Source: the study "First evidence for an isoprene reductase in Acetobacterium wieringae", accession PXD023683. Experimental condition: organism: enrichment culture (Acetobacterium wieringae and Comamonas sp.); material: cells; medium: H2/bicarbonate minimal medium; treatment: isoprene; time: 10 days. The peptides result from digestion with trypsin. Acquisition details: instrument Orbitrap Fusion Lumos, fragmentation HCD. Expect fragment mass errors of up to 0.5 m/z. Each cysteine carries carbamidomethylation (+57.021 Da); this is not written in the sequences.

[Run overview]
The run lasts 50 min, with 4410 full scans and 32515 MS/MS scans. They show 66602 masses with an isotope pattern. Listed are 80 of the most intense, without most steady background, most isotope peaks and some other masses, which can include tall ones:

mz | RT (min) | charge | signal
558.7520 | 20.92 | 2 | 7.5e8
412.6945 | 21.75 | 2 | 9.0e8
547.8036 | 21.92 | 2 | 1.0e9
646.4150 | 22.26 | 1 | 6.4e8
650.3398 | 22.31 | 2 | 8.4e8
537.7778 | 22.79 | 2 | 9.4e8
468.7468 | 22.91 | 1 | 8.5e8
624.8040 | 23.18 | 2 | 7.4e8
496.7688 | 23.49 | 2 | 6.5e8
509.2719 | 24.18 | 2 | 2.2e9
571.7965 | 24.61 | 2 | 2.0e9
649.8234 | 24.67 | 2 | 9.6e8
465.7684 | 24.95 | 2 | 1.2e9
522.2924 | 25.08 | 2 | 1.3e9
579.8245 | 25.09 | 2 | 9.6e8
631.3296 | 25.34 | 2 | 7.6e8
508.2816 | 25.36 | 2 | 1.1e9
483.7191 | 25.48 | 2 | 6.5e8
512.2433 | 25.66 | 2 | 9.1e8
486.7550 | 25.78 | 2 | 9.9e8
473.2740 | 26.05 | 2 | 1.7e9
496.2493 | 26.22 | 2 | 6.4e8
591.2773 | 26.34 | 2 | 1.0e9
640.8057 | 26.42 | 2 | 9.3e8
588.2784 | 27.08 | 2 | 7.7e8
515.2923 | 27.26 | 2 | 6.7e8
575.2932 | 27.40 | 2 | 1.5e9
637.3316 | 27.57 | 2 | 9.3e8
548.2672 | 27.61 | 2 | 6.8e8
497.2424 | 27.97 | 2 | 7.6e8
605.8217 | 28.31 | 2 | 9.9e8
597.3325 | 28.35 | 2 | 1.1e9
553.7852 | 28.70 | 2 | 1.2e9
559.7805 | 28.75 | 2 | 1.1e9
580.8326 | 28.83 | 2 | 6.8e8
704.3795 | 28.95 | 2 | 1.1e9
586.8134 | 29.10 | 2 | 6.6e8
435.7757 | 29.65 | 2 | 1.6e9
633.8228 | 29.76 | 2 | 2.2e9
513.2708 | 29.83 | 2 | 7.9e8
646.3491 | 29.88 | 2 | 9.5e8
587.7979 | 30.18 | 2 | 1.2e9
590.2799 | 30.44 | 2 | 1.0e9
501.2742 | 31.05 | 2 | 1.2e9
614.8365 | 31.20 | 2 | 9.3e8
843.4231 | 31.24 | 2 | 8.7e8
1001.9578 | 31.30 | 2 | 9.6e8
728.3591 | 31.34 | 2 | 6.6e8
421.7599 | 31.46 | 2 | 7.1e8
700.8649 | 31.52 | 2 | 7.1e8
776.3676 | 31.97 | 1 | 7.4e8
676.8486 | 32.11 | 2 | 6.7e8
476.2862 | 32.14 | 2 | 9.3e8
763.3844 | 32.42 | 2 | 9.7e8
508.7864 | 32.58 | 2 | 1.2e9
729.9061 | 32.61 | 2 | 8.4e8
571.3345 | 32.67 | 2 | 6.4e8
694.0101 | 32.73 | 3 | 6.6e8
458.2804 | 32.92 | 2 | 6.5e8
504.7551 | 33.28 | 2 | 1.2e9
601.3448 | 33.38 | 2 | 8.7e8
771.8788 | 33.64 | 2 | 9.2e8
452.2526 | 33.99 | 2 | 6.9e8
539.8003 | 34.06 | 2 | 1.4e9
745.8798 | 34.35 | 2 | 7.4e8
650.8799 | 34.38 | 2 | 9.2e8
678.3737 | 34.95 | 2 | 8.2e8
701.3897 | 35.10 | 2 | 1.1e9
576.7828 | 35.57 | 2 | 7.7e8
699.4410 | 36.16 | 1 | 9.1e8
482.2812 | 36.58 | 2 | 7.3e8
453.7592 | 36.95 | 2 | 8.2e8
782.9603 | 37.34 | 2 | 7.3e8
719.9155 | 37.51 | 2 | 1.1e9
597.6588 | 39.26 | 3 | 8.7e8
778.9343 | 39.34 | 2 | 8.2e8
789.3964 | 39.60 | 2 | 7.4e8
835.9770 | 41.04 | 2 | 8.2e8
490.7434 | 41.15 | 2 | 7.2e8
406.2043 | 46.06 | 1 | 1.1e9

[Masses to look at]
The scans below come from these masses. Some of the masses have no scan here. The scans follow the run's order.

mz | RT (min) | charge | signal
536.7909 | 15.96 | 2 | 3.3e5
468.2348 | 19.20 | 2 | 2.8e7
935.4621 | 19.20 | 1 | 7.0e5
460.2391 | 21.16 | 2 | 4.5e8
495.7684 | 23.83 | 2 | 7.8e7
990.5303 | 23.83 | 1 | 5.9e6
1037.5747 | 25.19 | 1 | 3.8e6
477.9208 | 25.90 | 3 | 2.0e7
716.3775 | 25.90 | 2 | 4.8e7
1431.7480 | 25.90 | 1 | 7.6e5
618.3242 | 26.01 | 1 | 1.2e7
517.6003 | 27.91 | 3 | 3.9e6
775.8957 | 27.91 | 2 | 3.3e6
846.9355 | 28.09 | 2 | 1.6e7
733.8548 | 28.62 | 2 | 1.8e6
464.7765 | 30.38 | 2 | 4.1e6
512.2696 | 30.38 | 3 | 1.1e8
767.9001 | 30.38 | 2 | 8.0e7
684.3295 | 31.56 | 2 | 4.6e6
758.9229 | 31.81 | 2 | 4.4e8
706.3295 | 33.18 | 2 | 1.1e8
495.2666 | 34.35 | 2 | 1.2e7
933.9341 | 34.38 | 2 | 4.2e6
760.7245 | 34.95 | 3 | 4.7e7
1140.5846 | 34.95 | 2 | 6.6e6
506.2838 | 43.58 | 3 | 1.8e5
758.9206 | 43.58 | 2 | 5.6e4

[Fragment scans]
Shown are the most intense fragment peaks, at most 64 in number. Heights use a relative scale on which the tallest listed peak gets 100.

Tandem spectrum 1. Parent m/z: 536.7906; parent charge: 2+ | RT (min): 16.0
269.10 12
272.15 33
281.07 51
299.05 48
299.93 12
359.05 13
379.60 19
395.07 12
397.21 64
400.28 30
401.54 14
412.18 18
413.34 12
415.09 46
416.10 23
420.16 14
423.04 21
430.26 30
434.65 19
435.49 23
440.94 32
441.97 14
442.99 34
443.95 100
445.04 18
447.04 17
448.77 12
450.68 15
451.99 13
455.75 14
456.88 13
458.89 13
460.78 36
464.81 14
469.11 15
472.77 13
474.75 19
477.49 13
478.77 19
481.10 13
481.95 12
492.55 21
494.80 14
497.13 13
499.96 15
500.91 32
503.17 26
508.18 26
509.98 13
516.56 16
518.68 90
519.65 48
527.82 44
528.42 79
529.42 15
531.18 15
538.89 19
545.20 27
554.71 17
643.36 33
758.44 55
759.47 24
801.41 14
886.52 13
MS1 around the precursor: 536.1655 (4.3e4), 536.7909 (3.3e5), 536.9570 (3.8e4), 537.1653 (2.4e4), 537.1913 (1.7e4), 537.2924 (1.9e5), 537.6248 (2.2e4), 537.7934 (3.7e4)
Best candidate: GEKDDKKPR
Reliability: 99%
Other possibilities: none in contention
Assigned peaks: y7++ = 443.95 | y6+ = 758.44 | prec-H2O++ = 527.82 | y5+ = 643.36 | y2+ = 272.15 | y3+ = 400.28 | b4+ = 430.26 | b5+ = 545.20 | y6+ 13C = 759.47 | b4-H2O+ = 412.18 | b7+ = 801.41 | y7+ = 886.52

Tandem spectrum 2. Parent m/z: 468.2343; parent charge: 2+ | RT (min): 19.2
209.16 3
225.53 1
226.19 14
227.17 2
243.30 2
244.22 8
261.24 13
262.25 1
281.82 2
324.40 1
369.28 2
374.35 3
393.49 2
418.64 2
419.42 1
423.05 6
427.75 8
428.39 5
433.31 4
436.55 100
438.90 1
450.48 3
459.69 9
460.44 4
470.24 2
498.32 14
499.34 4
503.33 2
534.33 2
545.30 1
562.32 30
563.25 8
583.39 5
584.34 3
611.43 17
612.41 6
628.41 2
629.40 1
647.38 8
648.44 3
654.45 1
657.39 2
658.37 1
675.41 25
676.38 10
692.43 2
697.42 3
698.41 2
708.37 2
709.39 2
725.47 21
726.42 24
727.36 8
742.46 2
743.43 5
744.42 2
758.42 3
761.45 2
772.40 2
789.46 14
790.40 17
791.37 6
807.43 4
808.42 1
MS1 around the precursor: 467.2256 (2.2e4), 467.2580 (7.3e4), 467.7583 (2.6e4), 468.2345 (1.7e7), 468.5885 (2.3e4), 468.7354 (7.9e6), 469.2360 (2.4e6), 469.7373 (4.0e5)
Best candidate: RM(ox)EEINK
Reliability: 95%
Other possibilities: none in contention
Assigned peaks: b4+ = 562.32 | b5+ = 675.41 | b6+ = 789.46 | y2+ = 261.24 | b5+ 13C = 676.38 | b4+ 13C = 563.25 | a5+ = 647.38 | y2-NH3+ = 244.22 | b3+ = 433.31 | y3+ = 374.35

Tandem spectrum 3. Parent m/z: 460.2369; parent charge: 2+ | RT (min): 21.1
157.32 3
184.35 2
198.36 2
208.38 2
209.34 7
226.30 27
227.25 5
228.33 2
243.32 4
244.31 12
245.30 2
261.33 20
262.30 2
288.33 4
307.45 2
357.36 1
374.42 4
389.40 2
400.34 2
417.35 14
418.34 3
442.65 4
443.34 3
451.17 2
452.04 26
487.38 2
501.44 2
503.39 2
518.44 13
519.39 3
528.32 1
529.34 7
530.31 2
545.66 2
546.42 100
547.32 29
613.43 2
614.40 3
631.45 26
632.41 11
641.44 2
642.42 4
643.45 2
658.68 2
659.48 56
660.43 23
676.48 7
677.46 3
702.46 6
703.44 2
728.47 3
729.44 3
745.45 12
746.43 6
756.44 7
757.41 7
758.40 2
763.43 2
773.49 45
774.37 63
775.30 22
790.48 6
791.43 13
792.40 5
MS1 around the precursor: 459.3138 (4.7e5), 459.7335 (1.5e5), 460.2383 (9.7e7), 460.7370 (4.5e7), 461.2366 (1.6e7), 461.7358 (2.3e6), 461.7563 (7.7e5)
Compared with scan 2, the neutral mass is about 15.99 Da lighter. The peaks in common include that scan's y2+ and y3+. Shifted by that mass: that scan's b3+ to 417.35, b4+ to 546.42, b5+ to 659.48, b6+ to 773.49.
Best candidate: RMEEINK
Reliability: 99%
Other possibilities: none in contention
Assigned peaks: b4+ = 546.42 | b5+ = 659.48 | b6+ = 773.49 | b4+ 13C = 547.32 | a5+ = 631.45 | b5+ 13C = 660.43 | y2+ = 261.33 | b3+ = 417.35 | y2-NH3+ = 244.31 | y6-H2O+ = 745.45 | b4-NH3+ = 529.34 | b6-NH3+ = 756.44 | b5-NH3+ = 642.42 | y3+ = 374.42 | b2+ = 288.33 | b3+ 13C = 418.34 | y5-H2O+ = 614.40 | b5-H2O+ = 641.44 | b4-NH3+ 13C = 530.31 | b5-NH3+ 13C = 643.45 | a3+ = 389.40 | b3-NH3+ = 400.34 | b4-H2O+ = 528.32

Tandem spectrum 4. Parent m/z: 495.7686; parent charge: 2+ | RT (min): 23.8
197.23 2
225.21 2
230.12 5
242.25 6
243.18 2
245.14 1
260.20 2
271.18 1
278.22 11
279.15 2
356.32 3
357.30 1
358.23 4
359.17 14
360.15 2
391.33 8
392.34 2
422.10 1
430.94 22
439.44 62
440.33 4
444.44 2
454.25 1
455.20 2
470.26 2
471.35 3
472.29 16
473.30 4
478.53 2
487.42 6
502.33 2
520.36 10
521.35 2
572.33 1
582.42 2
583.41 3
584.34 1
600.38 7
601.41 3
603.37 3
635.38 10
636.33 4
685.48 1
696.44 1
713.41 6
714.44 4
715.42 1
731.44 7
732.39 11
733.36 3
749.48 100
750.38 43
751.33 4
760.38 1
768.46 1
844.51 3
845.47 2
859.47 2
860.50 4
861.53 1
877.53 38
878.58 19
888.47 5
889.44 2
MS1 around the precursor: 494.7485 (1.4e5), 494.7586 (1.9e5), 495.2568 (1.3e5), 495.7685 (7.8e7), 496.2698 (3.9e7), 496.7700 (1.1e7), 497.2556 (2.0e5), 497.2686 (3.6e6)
Best candidate: IKNDELMK
Reliability: 99%
Other possibilities: none in contention
Assigned peaks: y6+ = 749.48 | y7++ = 439.44 | y6+ 13C = 750.38 | y7+ = 877.53 | y7+ 13C = 878.58 | y6-NH3+ = 732.39 | y2+ = 278.22 | y5+ = 635.38 | y4+ = 520.36 | y3+ = 391.33 | y6-H2O+ = 731.44 | b5+ = 600.38 | b2+ = 242.25 | b6+ = 713.41 | y7-NH3+ = 860.50 | y5+ 13C = 636.33 | b5-NH3+ = 583.41 | b7+ = 844.51 | b3+ = 356.32 | y6-NH3+ 13C = 733.36 | b4+ = 471.35 | b5+ 13C = 601.41 | y4+ 13C = 521.35 | b2-NH3+ = 225.21 | y7-H2O+ = 859.47 | b7+ 13C = 845.47 | y3+ 13C = 392.34 | y7-NH3+ 13C = 861.53 | b5-NH3+ 13C = 584.34

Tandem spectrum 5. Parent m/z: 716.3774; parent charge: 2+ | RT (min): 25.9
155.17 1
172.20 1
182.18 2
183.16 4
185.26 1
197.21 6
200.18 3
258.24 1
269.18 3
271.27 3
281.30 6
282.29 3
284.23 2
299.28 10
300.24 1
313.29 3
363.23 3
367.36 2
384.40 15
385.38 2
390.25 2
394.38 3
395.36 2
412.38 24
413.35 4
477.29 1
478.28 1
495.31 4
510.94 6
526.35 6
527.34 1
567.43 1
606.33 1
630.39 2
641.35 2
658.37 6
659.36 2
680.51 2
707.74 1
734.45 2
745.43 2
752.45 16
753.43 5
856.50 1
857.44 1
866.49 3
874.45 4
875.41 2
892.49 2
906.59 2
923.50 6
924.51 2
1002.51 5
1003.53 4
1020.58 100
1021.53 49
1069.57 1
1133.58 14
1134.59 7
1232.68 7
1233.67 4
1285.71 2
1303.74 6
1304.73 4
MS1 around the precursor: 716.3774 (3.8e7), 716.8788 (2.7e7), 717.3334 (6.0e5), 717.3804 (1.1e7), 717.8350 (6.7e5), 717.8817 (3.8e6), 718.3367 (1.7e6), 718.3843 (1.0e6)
Best candidate: KAVIPGNPEYSEK
Reliability: 99%
Other possibilities: none in contention
Assigned peaks: y9+ = 1020.58 | y9+ 13C = 1021.53 | b4+ = 412.38 | y6+ = 752.45 | a4+ = 384.40 | y10+ = 1133.58 | b3+ = 299.28 | y10+ 13C = 1134.59 | y11+ = 1232.68 | y8+ = 923.50 | y4+ = 526.35 | b3-H2O+ = 281.30 | y9++ = 510.94 | y12+ = 1303.74 | y9-H2O+ = 1002.51 | y6+ 13C = 753.43 | b4+ 13C = 413.35 | b2-NH3+ = 183.16 | y11+ 13C = 1233.67 | y12+ 13C = 1304.73 | b2+ = 200.18 | b4-H2O+ = 394.38 | y3+ = 363.23 | y7+ = 866.49 | a3+ = 271.27 | y8+ 13C = 924.51 | b9+ = 906.59 | b2-H2O+ = 182.18 | b7+ = 680.51 | y6-H2O+ = 734.45 | a2+ = 172.20 | y4+ 13C = 527.34

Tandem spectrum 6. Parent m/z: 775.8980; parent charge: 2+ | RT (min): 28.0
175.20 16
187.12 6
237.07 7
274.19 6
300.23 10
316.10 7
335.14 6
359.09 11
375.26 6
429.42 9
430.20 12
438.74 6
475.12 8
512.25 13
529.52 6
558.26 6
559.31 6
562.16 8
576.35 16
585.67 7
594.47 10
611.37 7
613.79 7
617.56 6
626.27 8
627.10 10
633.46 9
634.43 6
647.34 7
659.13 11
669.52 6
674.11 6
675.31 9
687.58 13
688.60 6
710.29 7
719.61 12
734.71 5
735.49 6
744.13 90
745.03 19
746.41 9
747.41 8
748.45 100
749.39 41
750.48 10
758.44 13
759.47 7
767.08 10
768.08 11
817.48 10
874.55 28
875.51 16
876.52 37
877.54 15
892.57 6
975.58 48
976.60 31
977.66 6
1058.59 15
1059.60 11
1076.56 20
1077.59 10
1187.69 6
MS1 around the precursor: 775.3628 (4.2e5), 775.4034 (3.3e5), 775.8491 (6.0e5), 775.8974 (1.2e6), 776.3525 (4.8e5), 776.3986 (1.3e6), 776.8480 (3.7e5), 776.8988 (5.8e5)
Best candidate: LGEEM(ox)VKPIYAER
Reliability: 99%
Other possibilities: none in contention
Assigned peaks: y6+ = 748.45 | y8+ = 975.58 | y6+ 13C = 749.39 | y7+ = 876.52 | y8+ 13C = 976.60 | y1+ = 175.20 | b5+ = 576.35 | y7+ 13C = 877.54 | y12++ = 719.61 | prec-H2O++ = 767.08 | b3+ = 300.23 | b6+ = 675.31 | y5-H2O+ = 633.46 | y10++ = 626.27 | a6+ = 647.34 | b5-H2O+ = 558.26 | y7++ = 438.74 | y3+ = 375.26

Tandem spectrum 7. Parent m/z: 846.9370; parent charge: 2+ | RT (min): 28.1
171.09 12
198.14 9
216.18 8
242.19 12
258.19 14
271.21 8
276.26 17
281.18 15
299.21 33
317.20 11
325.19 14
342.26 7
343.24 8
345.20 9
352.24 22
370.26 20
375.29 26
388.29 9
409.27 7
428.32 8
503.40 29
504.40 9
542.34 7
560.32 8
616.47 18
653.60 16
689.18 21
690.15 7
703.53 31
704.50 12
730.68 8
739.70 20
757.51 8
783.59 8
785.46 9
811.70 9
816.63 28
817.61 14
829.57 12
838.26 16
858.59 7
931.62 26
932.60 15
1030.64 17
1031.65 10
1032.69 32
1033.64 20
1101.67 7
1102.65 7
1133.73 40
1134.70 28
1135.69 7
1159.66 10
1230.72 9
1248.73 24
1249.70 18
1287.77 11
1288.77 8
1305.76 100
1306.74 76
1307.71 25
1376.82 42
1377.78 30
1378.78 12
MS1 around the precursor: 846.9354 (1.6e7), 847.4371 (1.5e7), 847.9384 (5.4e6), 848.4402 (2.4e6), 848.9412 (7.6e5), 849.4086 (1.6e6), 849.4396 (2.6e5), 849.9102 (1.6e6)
Best candidate: unidentified

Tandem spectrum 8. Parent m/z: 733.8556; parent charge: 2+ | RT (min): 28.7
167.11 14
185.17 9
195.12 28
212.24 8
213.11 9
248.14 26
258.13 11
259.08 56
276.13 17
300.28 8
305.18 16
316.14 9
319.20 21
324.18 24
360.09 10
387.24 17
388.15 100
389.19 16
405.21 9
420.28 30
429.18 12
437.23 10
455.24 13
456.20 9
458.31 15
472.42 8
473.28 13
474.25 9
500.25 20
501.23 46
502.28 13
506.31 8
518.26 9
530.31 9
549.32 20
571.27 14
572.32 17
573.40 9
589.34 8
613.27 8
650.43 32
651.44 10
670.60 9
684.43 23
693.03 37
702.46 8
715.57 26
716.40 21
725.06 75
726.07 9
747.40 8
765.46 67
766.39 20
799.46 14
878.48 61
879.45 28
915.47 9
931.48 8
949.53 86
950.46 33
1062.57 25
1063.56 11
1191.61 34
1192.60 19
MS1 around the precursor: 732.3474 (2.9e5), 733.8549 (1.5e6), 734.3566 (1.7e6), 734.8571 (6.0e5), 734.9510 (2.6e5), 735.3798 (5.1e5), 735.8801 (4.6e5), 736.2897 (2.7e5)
Best candidate: QM(ox)ELAIDTETATK
Reliability: 99%
Other possibilities: none in contention
Assigned peaks: b3-NH3+ = 388.15 | y9+ = 949.53 | prec-H2O++ = 725.06 | y7+ = 765.46 | y8+ = 878.48 | b2-NH3+ = 259.08 | b4-NH3+ = 501.23 | y11+ = 1191.61 | y9+ 13C = 950.46 | y6+ = 650.43 | y4+ = 420.28 | y8+ 13C = 879.45 | a2+ or y2+ = 248.14 | y10+ = 1062.57 | b6-H2O+ = 684.43 | y3+ = 319.20 | b4-H2O+ = 500.25 | y5+ = 549.32 | y7+ 13C = 766.39 | y11+ 13C = 1192.60 | b3-H2O+ = 387.24 | b2+ = 276.13 | b5-NH3+ = 572.32 | b3-NH3+ 13C = 389.19 | b5-H2O+ = 571.27 | b7-H2O+ = 799.46 | b4-NH3+ 13C = 502.28 | b2-H2O+ = 258.13 | y10+ 13C = 1063.56 | y6+ 13C = 651.44 | b4+ = 518.26 | b3+ = 405.21 | y7-H2O+ = 747.40 | b6+ = 702.46 | y9-H2O+ = 931.48 | b5+ = 589.34

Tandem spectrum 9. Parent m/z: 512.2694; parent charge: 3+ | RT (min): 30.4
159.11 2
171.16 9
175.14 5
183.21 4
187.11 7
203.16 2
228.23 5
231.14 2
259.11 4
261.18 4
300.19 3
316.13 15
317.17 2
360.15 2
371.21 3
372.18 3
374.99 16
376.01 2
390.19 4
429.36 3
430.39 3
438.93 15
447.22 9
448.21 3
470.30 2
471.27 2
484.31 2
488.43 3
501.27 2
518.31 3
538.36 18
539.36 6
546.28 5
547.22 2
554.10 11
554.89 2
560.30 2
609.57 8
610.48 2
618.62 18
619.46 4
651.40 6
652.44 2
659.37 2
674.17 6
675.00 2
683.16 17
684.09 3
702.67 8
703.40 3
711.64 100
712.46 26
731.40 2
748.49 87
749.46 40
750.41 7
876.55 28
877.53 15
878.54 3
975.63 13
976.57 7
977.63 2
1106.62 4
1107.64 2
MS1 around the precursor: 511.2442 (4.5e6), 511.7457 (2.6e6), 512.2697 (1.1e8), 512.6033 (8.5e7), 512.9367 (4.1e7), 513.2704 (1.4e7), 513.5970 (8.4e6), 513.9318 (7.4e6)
Relative to scan 6, the neutral mass is about 16.00 Da lighter. Shared peaks include scan 6's b3+, y1+, y6+, y7+, y7++ and y8+. Moved by the same mass, divided by the ion's charge: scan 6's b5+ to 560.30, b6+ to 659.37, y10++ to 618.62, y12++ to 711.64.
Best candidate: LGEEMVKPIYAER
Reliability: 99%
Other possibilities: none in contention
Assigned peaks: y12++ = 711.64 | y6+ = 748.49 | y6+ 13C = 749.46 | y7+ = 876.55 | y10++ = 618.62 | y4+ = 538.36 | y11++ = 683.16 | y6++ = 374.99 | y7+ 13C = 877.53 | y7++ = 438.93 | y8+ = 975.63 | y9++ = 554.10 | b2+ = 171.16 | y12-H2O++ = 702.67 | y8+ 13C = 976.57 | y5+ = 651.40 | y4+ 13C = 539.36 | y1+ = 175.14 | y9+ = 1106.62 | b3+ = 300.19 | b4+ = 429.36 | y8++ = 488.43 | y9+ 13C = 1107.64 | y5+ 13C = 652.44 | b5+ = 560.30 | b6+ = 659.37

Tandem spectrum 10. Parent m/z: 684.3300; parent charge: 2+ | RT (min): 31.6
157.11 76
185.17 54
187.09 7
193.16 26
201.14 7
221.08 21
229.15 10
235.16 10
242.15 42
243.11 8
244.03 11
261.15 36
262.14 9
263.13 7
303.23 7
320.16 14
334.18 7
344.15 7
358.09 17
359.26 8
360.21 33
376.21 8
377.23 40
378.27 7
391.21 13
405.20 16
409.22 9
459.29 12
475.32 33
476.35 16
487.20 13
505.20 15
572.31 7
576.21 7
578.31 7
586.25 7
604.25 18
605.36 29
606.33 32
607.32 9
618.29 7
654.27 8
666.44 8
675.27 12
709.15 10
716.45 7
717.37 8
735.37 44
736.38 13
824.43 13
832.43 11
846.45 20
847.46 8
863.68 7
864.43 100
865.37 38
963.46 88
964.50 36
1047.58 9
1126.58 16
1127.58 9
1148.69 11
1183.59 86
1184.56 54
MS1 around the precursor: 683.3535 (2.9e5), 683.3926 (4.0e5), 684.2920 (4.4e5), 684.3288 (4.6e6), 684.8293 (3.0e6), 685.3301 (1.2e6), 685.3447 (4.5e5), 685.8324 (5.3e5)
Best candidate: ALGYVEEMDVNK
Reliability: 99%
Other possibilities: none in contention
Assigned peaks: y7+ = 864.43 | y8+ = 963.46 | y10+ = 1183.59 | a2+ = 157.11 | y10+ 13C = 1184.56 | b2+ = 185.17 | y6+ = 735.37 | b3+ = 242.15 | a4+ = 377.23 | y7+ 13C = 865.37 | y2+ = 261.15 | y8+ 13C = 964.50 | y4+ = 475.32 | y3+ = 360.21 | y5+ = 606.33 | a6+ = 605.36 | y7-H2O+ = 846.45 | y9+ = 1126.58 | b4+ = 405.20 | y6+ 13C = 736.38 | prec-H2O++ = 675.27 | y9+ 13C = 1127.58 | y5+ 13C = 607.32 | y6-H2O+ = 717.37

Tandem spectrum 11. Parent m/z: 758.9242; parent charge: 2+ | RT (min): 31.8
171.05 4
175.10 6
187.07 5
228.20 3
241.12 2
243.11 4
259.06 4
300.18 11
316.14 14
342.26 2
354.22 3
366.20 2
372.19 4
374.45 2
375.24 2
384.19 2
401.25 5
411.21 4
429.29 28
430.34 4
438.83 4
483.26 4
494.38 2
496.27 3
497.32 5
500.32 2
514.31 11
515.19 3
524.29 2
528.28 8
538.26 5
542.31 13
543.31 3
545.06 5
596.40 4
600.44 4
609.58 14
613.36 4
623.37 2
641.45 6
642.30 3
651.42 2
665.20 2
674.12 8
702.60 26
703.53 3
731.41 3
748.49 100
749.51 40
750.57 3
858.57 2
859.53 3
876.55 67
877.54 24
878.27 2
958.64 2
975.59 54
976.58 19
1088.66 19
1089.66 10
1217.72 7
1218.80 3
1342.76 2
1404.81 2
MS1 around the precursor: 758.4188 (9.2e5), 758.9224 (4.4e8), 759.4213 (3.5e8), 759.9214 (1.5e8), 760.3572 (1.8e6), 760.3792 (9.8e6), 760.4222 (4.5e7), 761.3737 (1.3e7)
Best candidate: LGEELVKPIYAER
Reliability: 99%
Other possibilities: none in contention
Assigned peaks: y6+ = 748.49 | y7+ = 876.55 | y8+ = 975.59 | y6+ 13C = 749.51 | b4+ = 429.29 | y12++ = 702.60 | y7+ 13C = 877.54 | y8+ 13C = 976.58 | y9+ = 1088.66 | y10++ = 609.58 | b5+ = 542.31 | b3+ = 300.18 | a5+ = 514.31 | y9+ 13C = 1089.66 | y11++ = 674.12 | y10+ = 1217.72 | b6+ = 641.45 | y1+ = 175.10 | y4+ = 538.26 | a4+ = 401.25 | y9++ = 545.06 | y7++ = 438.83 | b2+ = 171.05 | a6+ = 613.36 | b4-H2O+ = 411.21 | b4+ 13C = 430.34 | y7-NH3+ = 859.53 | y6-NH3+ = 731.41 | y10+ 13C = 1218.80 | b5+ 13C = 543.31 | b6+ 13C = 642.30 | b5-H2O+ = 524.29 | y5+ = 651.42 | y3+ = 375.24 | y7-H2O+ = 858.57 | y8-NH3+ = 958.64 | b12+ = 1342.76 | b6-H2O+ = 623.37

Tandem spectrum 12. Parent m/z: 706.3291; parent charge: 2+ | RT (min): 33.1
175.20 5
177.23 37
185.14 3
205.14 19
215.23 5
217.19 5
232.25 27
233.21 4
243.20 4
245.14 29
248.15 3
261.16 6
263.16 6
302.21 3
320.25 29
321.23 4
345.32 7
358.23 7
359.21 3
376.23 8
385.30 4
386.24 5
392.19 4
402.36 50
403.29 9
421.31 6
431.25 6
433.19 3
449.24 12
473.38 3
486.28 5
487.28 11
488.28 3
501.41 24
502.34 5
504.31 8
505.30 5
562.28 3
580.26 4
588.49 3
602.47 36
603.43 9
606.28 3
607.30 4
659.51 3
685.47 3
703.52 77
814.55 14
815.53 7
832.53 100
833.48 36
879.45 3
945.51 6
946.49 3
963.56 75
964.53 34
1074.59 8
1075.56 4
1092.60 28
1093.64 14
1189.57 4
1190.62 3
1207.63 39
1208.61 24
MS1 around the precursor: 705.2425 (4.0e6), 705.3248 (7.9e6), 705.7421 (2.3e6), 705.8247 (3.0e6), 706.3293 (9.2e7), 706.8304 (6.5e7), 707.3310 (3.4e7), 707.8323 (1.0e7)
Best candidate: GFDEMETTVGIGR
Reliability: 99%
Other possibilities: none in contention
Assigned peaks: y8+ = 832.53 | y7+ = 703.52 | y9+ = 963.56 | y4+ = 402.36 | y11+ = 1207.63 | a2+ = 177.23 | y6+ = 602.47 | y8+ 13C = 833.48 | y9+ 13C = 964.53 | b3+ = 320.25 | y10+ = 1092.60 | y2+ = 232.25 | y11+ 13C = 1208.61 | y5+ = 501.41 | b2+ = 205.14 | y8-H2O+ = 814.55 | y10+ 13C = 1093.64 | b4+ = 449.24 | y6+ 13C = 603.43 | y4+ 13C = 403.29 | y10-H2O+ = 1074.59 | y3+ = 345.32 | a4+ = 421.31 | y9-H2O+ = 945.51 | b4-H2O+ = 431.25 | y5+ 13C = 502.34 | y2-NH3+ = 215.23 | y1+ = 175.20 | y11-H2O+ = 1189.57 | b5+ = 580.26 | y4-NH3+ = 385.30 | b5-H2O+ = 562.28 | y7-H2O+ = 685.47 | b3-H2O+ = 302.21

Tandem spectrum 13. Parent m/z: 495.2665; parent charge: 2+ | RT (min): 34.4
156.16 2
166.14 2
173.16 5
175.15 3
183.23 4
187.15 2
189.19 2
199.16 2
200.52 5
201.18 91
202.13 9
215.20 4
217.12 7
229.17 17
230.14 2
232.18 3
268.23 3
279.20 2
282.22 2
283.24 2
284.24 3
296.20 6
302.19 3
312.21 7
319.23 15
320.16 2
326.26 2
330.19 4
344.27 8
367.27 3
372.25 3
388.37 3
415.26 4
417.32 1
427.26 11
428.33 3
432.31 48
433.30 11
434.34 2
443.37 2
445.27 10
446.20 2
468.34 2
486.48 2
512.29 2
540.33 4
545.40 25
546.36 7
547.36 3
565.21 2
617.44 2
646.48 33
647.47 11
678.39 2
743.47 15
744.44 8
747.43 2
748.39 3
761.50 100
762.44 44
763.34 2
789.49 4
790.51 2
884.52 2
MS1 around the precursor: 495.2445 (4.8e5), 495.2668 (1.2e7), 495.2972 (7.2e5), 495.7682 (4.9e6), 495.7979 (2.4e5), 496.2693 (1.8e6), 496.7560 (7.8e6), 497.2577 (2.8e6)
Best candidate: DIDTILSGR
Reliability: 99%
Other possibilities: none in contention
Assigned peaks: y7+ = 761.50 | a2+ = 201.18 | y4+ = 432.31 | y7+ 13C = 762.44 | y6+ = 646.48 | y5+ = 545.40 | b2+ = 229.17 | y3+ = 319.23 | y7-H2O+ = 743.47 | y6+ 13C = 647.47 | b4-H2O+ = 427.26 | y4+ 13C = 433.30 | b4+ = 445.27 | b3+ = 344.27 | y5+ 13C = 546.36 | y2-NH3+ = 215.20 | b5-H2O+ = 540.33 | y4-NH3+ = 415.26 | y3-NH3+ = 302.19 | y1+ = 175.15 | y2+ = 232.18 | b4-H2O+ 13C = 428.33 | b4+ 13C = 446.20

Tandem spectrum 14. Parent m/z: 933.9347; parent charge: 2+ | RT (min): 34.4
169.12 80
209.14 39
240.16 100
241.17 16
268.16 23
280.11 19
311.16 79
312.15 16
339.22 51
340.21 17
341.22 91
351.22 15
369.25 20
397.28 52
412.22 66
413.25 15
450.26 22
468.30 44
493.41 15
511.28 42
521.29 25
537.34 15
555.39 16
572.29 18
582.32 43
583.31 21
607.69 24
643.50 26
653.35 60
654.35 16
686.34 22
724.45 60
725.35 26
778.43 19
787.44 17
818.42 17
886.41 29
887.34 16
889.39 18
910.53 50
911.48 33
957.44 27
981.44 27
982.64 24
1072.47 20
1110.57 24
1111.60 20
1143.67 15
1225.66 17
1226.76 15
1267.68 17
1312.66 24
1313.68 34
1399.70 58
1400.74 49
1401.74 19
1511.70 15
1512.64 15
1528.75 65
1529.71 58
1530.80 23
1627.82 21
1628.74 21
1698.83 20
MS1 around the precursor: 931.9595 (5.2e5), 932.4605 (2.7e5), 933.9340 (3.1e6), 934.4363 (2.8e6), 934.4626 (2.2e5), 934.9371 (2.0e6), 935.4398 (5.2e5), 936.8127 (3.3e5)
Best candidate: APAVESSDEAWAAAVAHAN
Reliability: 99%
Other possibilities: none in contention
Assigned peaks: b3+ = 240.16 | y3+ = 341.22 | b2+ = 169.12 | y4+ = 412.22 | y15+ = 1528.75 | y7+ = 653.35 | y8+ = 724.45 | y15+ 13C = 1529.71 | y14+ = 1399.70 | b4+ = 339.22 | y9+ = 910.53 | y14+ 13C = 1400.74 | b5+ = 468.30 | y6+ = 582.32 | y5+ = 511.28 | y9+ 13C = 911.48 | b9+ = 886.41 | y10+ = 981.44 | b10+ = 957.44 | y8+ 13C = 725.35 | y13+ = 1312.66 | y11+ = 1110.57 | b5-H2O+ = 450.26 | y16+ = 1627.82 | y6+ 13C = 583.31 | y16+ 13C = 1628.74 | y17+ = 1698.83 | y11+ 13C = 1111.60 | y18-H2O++ = 889.39 | y12+ = 1225.66 | b13-H2O+ = 1267.68 | b6+ = 555.39 | b9+ 13C = 887.34 | y7+ 13C = 654.35 | y15-NH3+ = 1511.70 | b6-H2O+ = 537.34 | y12+ 13C = 1226.76 | y15-NH3+ 13C = 1512.64 | y4+ 13C = 413.25

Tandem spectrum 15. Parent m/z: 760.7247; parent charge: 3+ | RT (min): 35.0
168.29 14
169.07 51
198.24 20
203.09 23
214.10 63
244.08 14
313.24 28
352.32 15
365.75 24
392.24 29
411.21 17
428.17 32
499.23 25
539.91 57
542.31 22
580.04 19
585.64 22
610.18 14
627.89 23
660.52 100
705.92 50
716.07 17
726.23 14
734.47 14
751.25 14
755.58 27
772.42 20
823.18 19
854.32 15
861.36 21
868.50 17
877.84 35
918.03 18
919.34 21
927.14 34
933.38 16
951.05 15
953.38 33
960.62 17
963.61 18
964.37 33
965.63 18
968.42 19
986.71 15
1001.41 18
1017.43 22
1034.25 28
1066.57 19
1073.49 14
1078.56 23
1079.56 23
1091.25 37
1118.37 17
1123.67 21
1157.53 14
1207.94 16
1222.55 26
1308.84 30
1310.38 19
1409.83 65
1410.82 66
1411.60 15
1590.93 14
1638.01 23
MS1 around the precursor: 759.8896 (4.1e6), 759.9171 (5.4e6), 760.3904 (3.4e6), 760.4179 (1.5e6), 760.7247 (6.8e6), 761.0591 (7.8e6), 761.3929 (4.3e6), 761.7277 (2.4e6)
Best candidate: VNLTTNEVTTEDLDFELAKK
Reliability: 99%
Other possibilities: none in contention
Assigned peaks: y12+ 13C = 1410.82 | y12+ = 1409.83 | b2+ = 214.10 | y9++ = 539.91 | y19++ = 1091.25 | y16++ = 927.14 | b4+ = 428.17 | y11+ = 1308.84 | y18++ = 1034.25 | y9+ = 1078.56 | y14+ = 1638.01 | b7+ = 772.42 | b17++ or y17-H2O++ = 968.42 | y16-H2O++ = 918.03 | y8+ = 963.61 | b13++ = 716.07 | b4-NH3+ = 411.21 | b10+ = 1073.49

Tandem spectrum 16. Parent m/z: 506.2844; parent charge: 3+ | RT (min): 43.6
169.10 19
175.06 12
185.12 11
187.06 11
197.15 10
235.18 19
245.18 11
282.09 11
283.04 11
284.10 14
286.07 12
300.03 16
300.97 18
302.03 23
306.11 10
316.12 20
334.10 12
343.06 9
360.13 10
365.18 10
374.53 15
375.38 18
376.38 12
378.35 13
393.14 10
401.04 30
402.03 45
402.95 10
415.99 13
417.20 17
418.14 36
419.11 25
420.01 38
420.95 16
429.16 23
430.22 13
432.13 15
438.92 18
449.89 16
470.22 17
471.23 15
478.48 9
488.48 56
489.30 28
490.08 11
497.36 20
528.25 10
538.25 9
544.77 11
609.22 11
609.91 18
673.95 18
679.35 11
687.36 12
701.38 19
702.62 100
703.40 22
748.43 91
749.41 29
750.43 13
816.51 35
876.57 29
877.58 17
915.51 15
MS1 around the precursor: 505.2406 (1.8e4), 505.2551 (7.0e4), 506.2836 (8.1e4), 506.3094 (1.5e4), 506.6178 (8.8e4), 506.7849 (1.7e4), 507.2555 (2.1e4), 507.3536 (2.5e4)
The same neutral mass as scan 11, in a different charge state, but 12 min later. Recurring here: scan 11's y3+, y4+, y6+, y7+, y7++, y9++, y11++ and y12++.
Best candidate: LGEELVKPIYAER
Reliability: 99%
Other possibilities: none in contention
Assigned peaks: y12++ = 702.62 | y6+ = 748.43 | y8++ = 488.48 | y6+ 13C = 749.41 | y7+ = 876.57 | b4+ = 429.16 | y7++ = 438.92 | y3+ = 375.38 | y11++ = 673.95 | y7+ 13C = 877.58 | y1+ = 175.06 | y9++ = 544.77 | y4+ = 538.25

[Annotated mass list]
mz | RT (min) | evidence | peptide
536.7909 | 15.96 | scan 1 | GEKDDKKPR
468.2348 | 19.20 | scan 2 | RM(ox)EEINK
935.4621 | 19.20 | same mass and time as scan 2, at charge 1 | RM(ox)EEINK
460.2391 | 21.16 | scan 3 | RMEEINK
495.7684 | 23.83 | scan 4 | IKNDELMK
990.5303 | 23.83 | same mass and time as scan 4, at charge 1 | IKNDELMK
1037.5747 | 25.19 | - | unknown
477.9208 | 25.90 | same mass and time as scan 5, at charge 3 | KAVIPGNPEYSEK
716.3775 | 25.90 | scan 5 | KAVIPGNPEYSEK
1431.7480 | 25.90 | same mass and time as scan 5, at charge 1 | KAVIPGNPEYSEK
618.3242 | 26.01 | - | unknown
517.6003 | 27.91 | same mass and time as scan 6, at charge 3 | LGEEM(ox)VKPIYAER
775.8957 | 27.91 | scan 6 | LGEEM(ox)VKPIYAER
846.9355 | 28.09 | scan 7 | unknown
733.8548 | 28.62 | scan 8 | QM(ox)ELAIDTETATK
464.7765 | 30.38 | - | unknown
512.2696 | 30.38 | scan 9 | LGEEMVKPIYAER
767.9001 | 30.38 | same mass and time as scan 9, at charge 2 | LGEEMVKPIYAER
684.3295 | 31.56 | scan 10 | ALGYVEEMDVNK
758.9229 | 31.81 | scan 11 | LGEELVKPIYAER
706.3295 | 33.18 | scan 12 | GFDEMETTVGIGR
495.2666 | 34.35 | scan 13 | DIDTILSGR
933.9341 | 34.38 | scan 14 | APAVESSDEAWAAAVAHAN
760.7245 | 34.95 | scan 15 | VNLTTNEVTTEDLDFELAKK
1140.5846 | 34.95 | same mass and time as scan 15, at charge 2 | VNLTTNEVTTEDLDFELAKK
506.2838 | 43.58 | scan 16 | LGEELVKPIYAER
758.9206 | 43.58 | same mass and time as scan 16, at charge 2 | LGEELVKPIYAER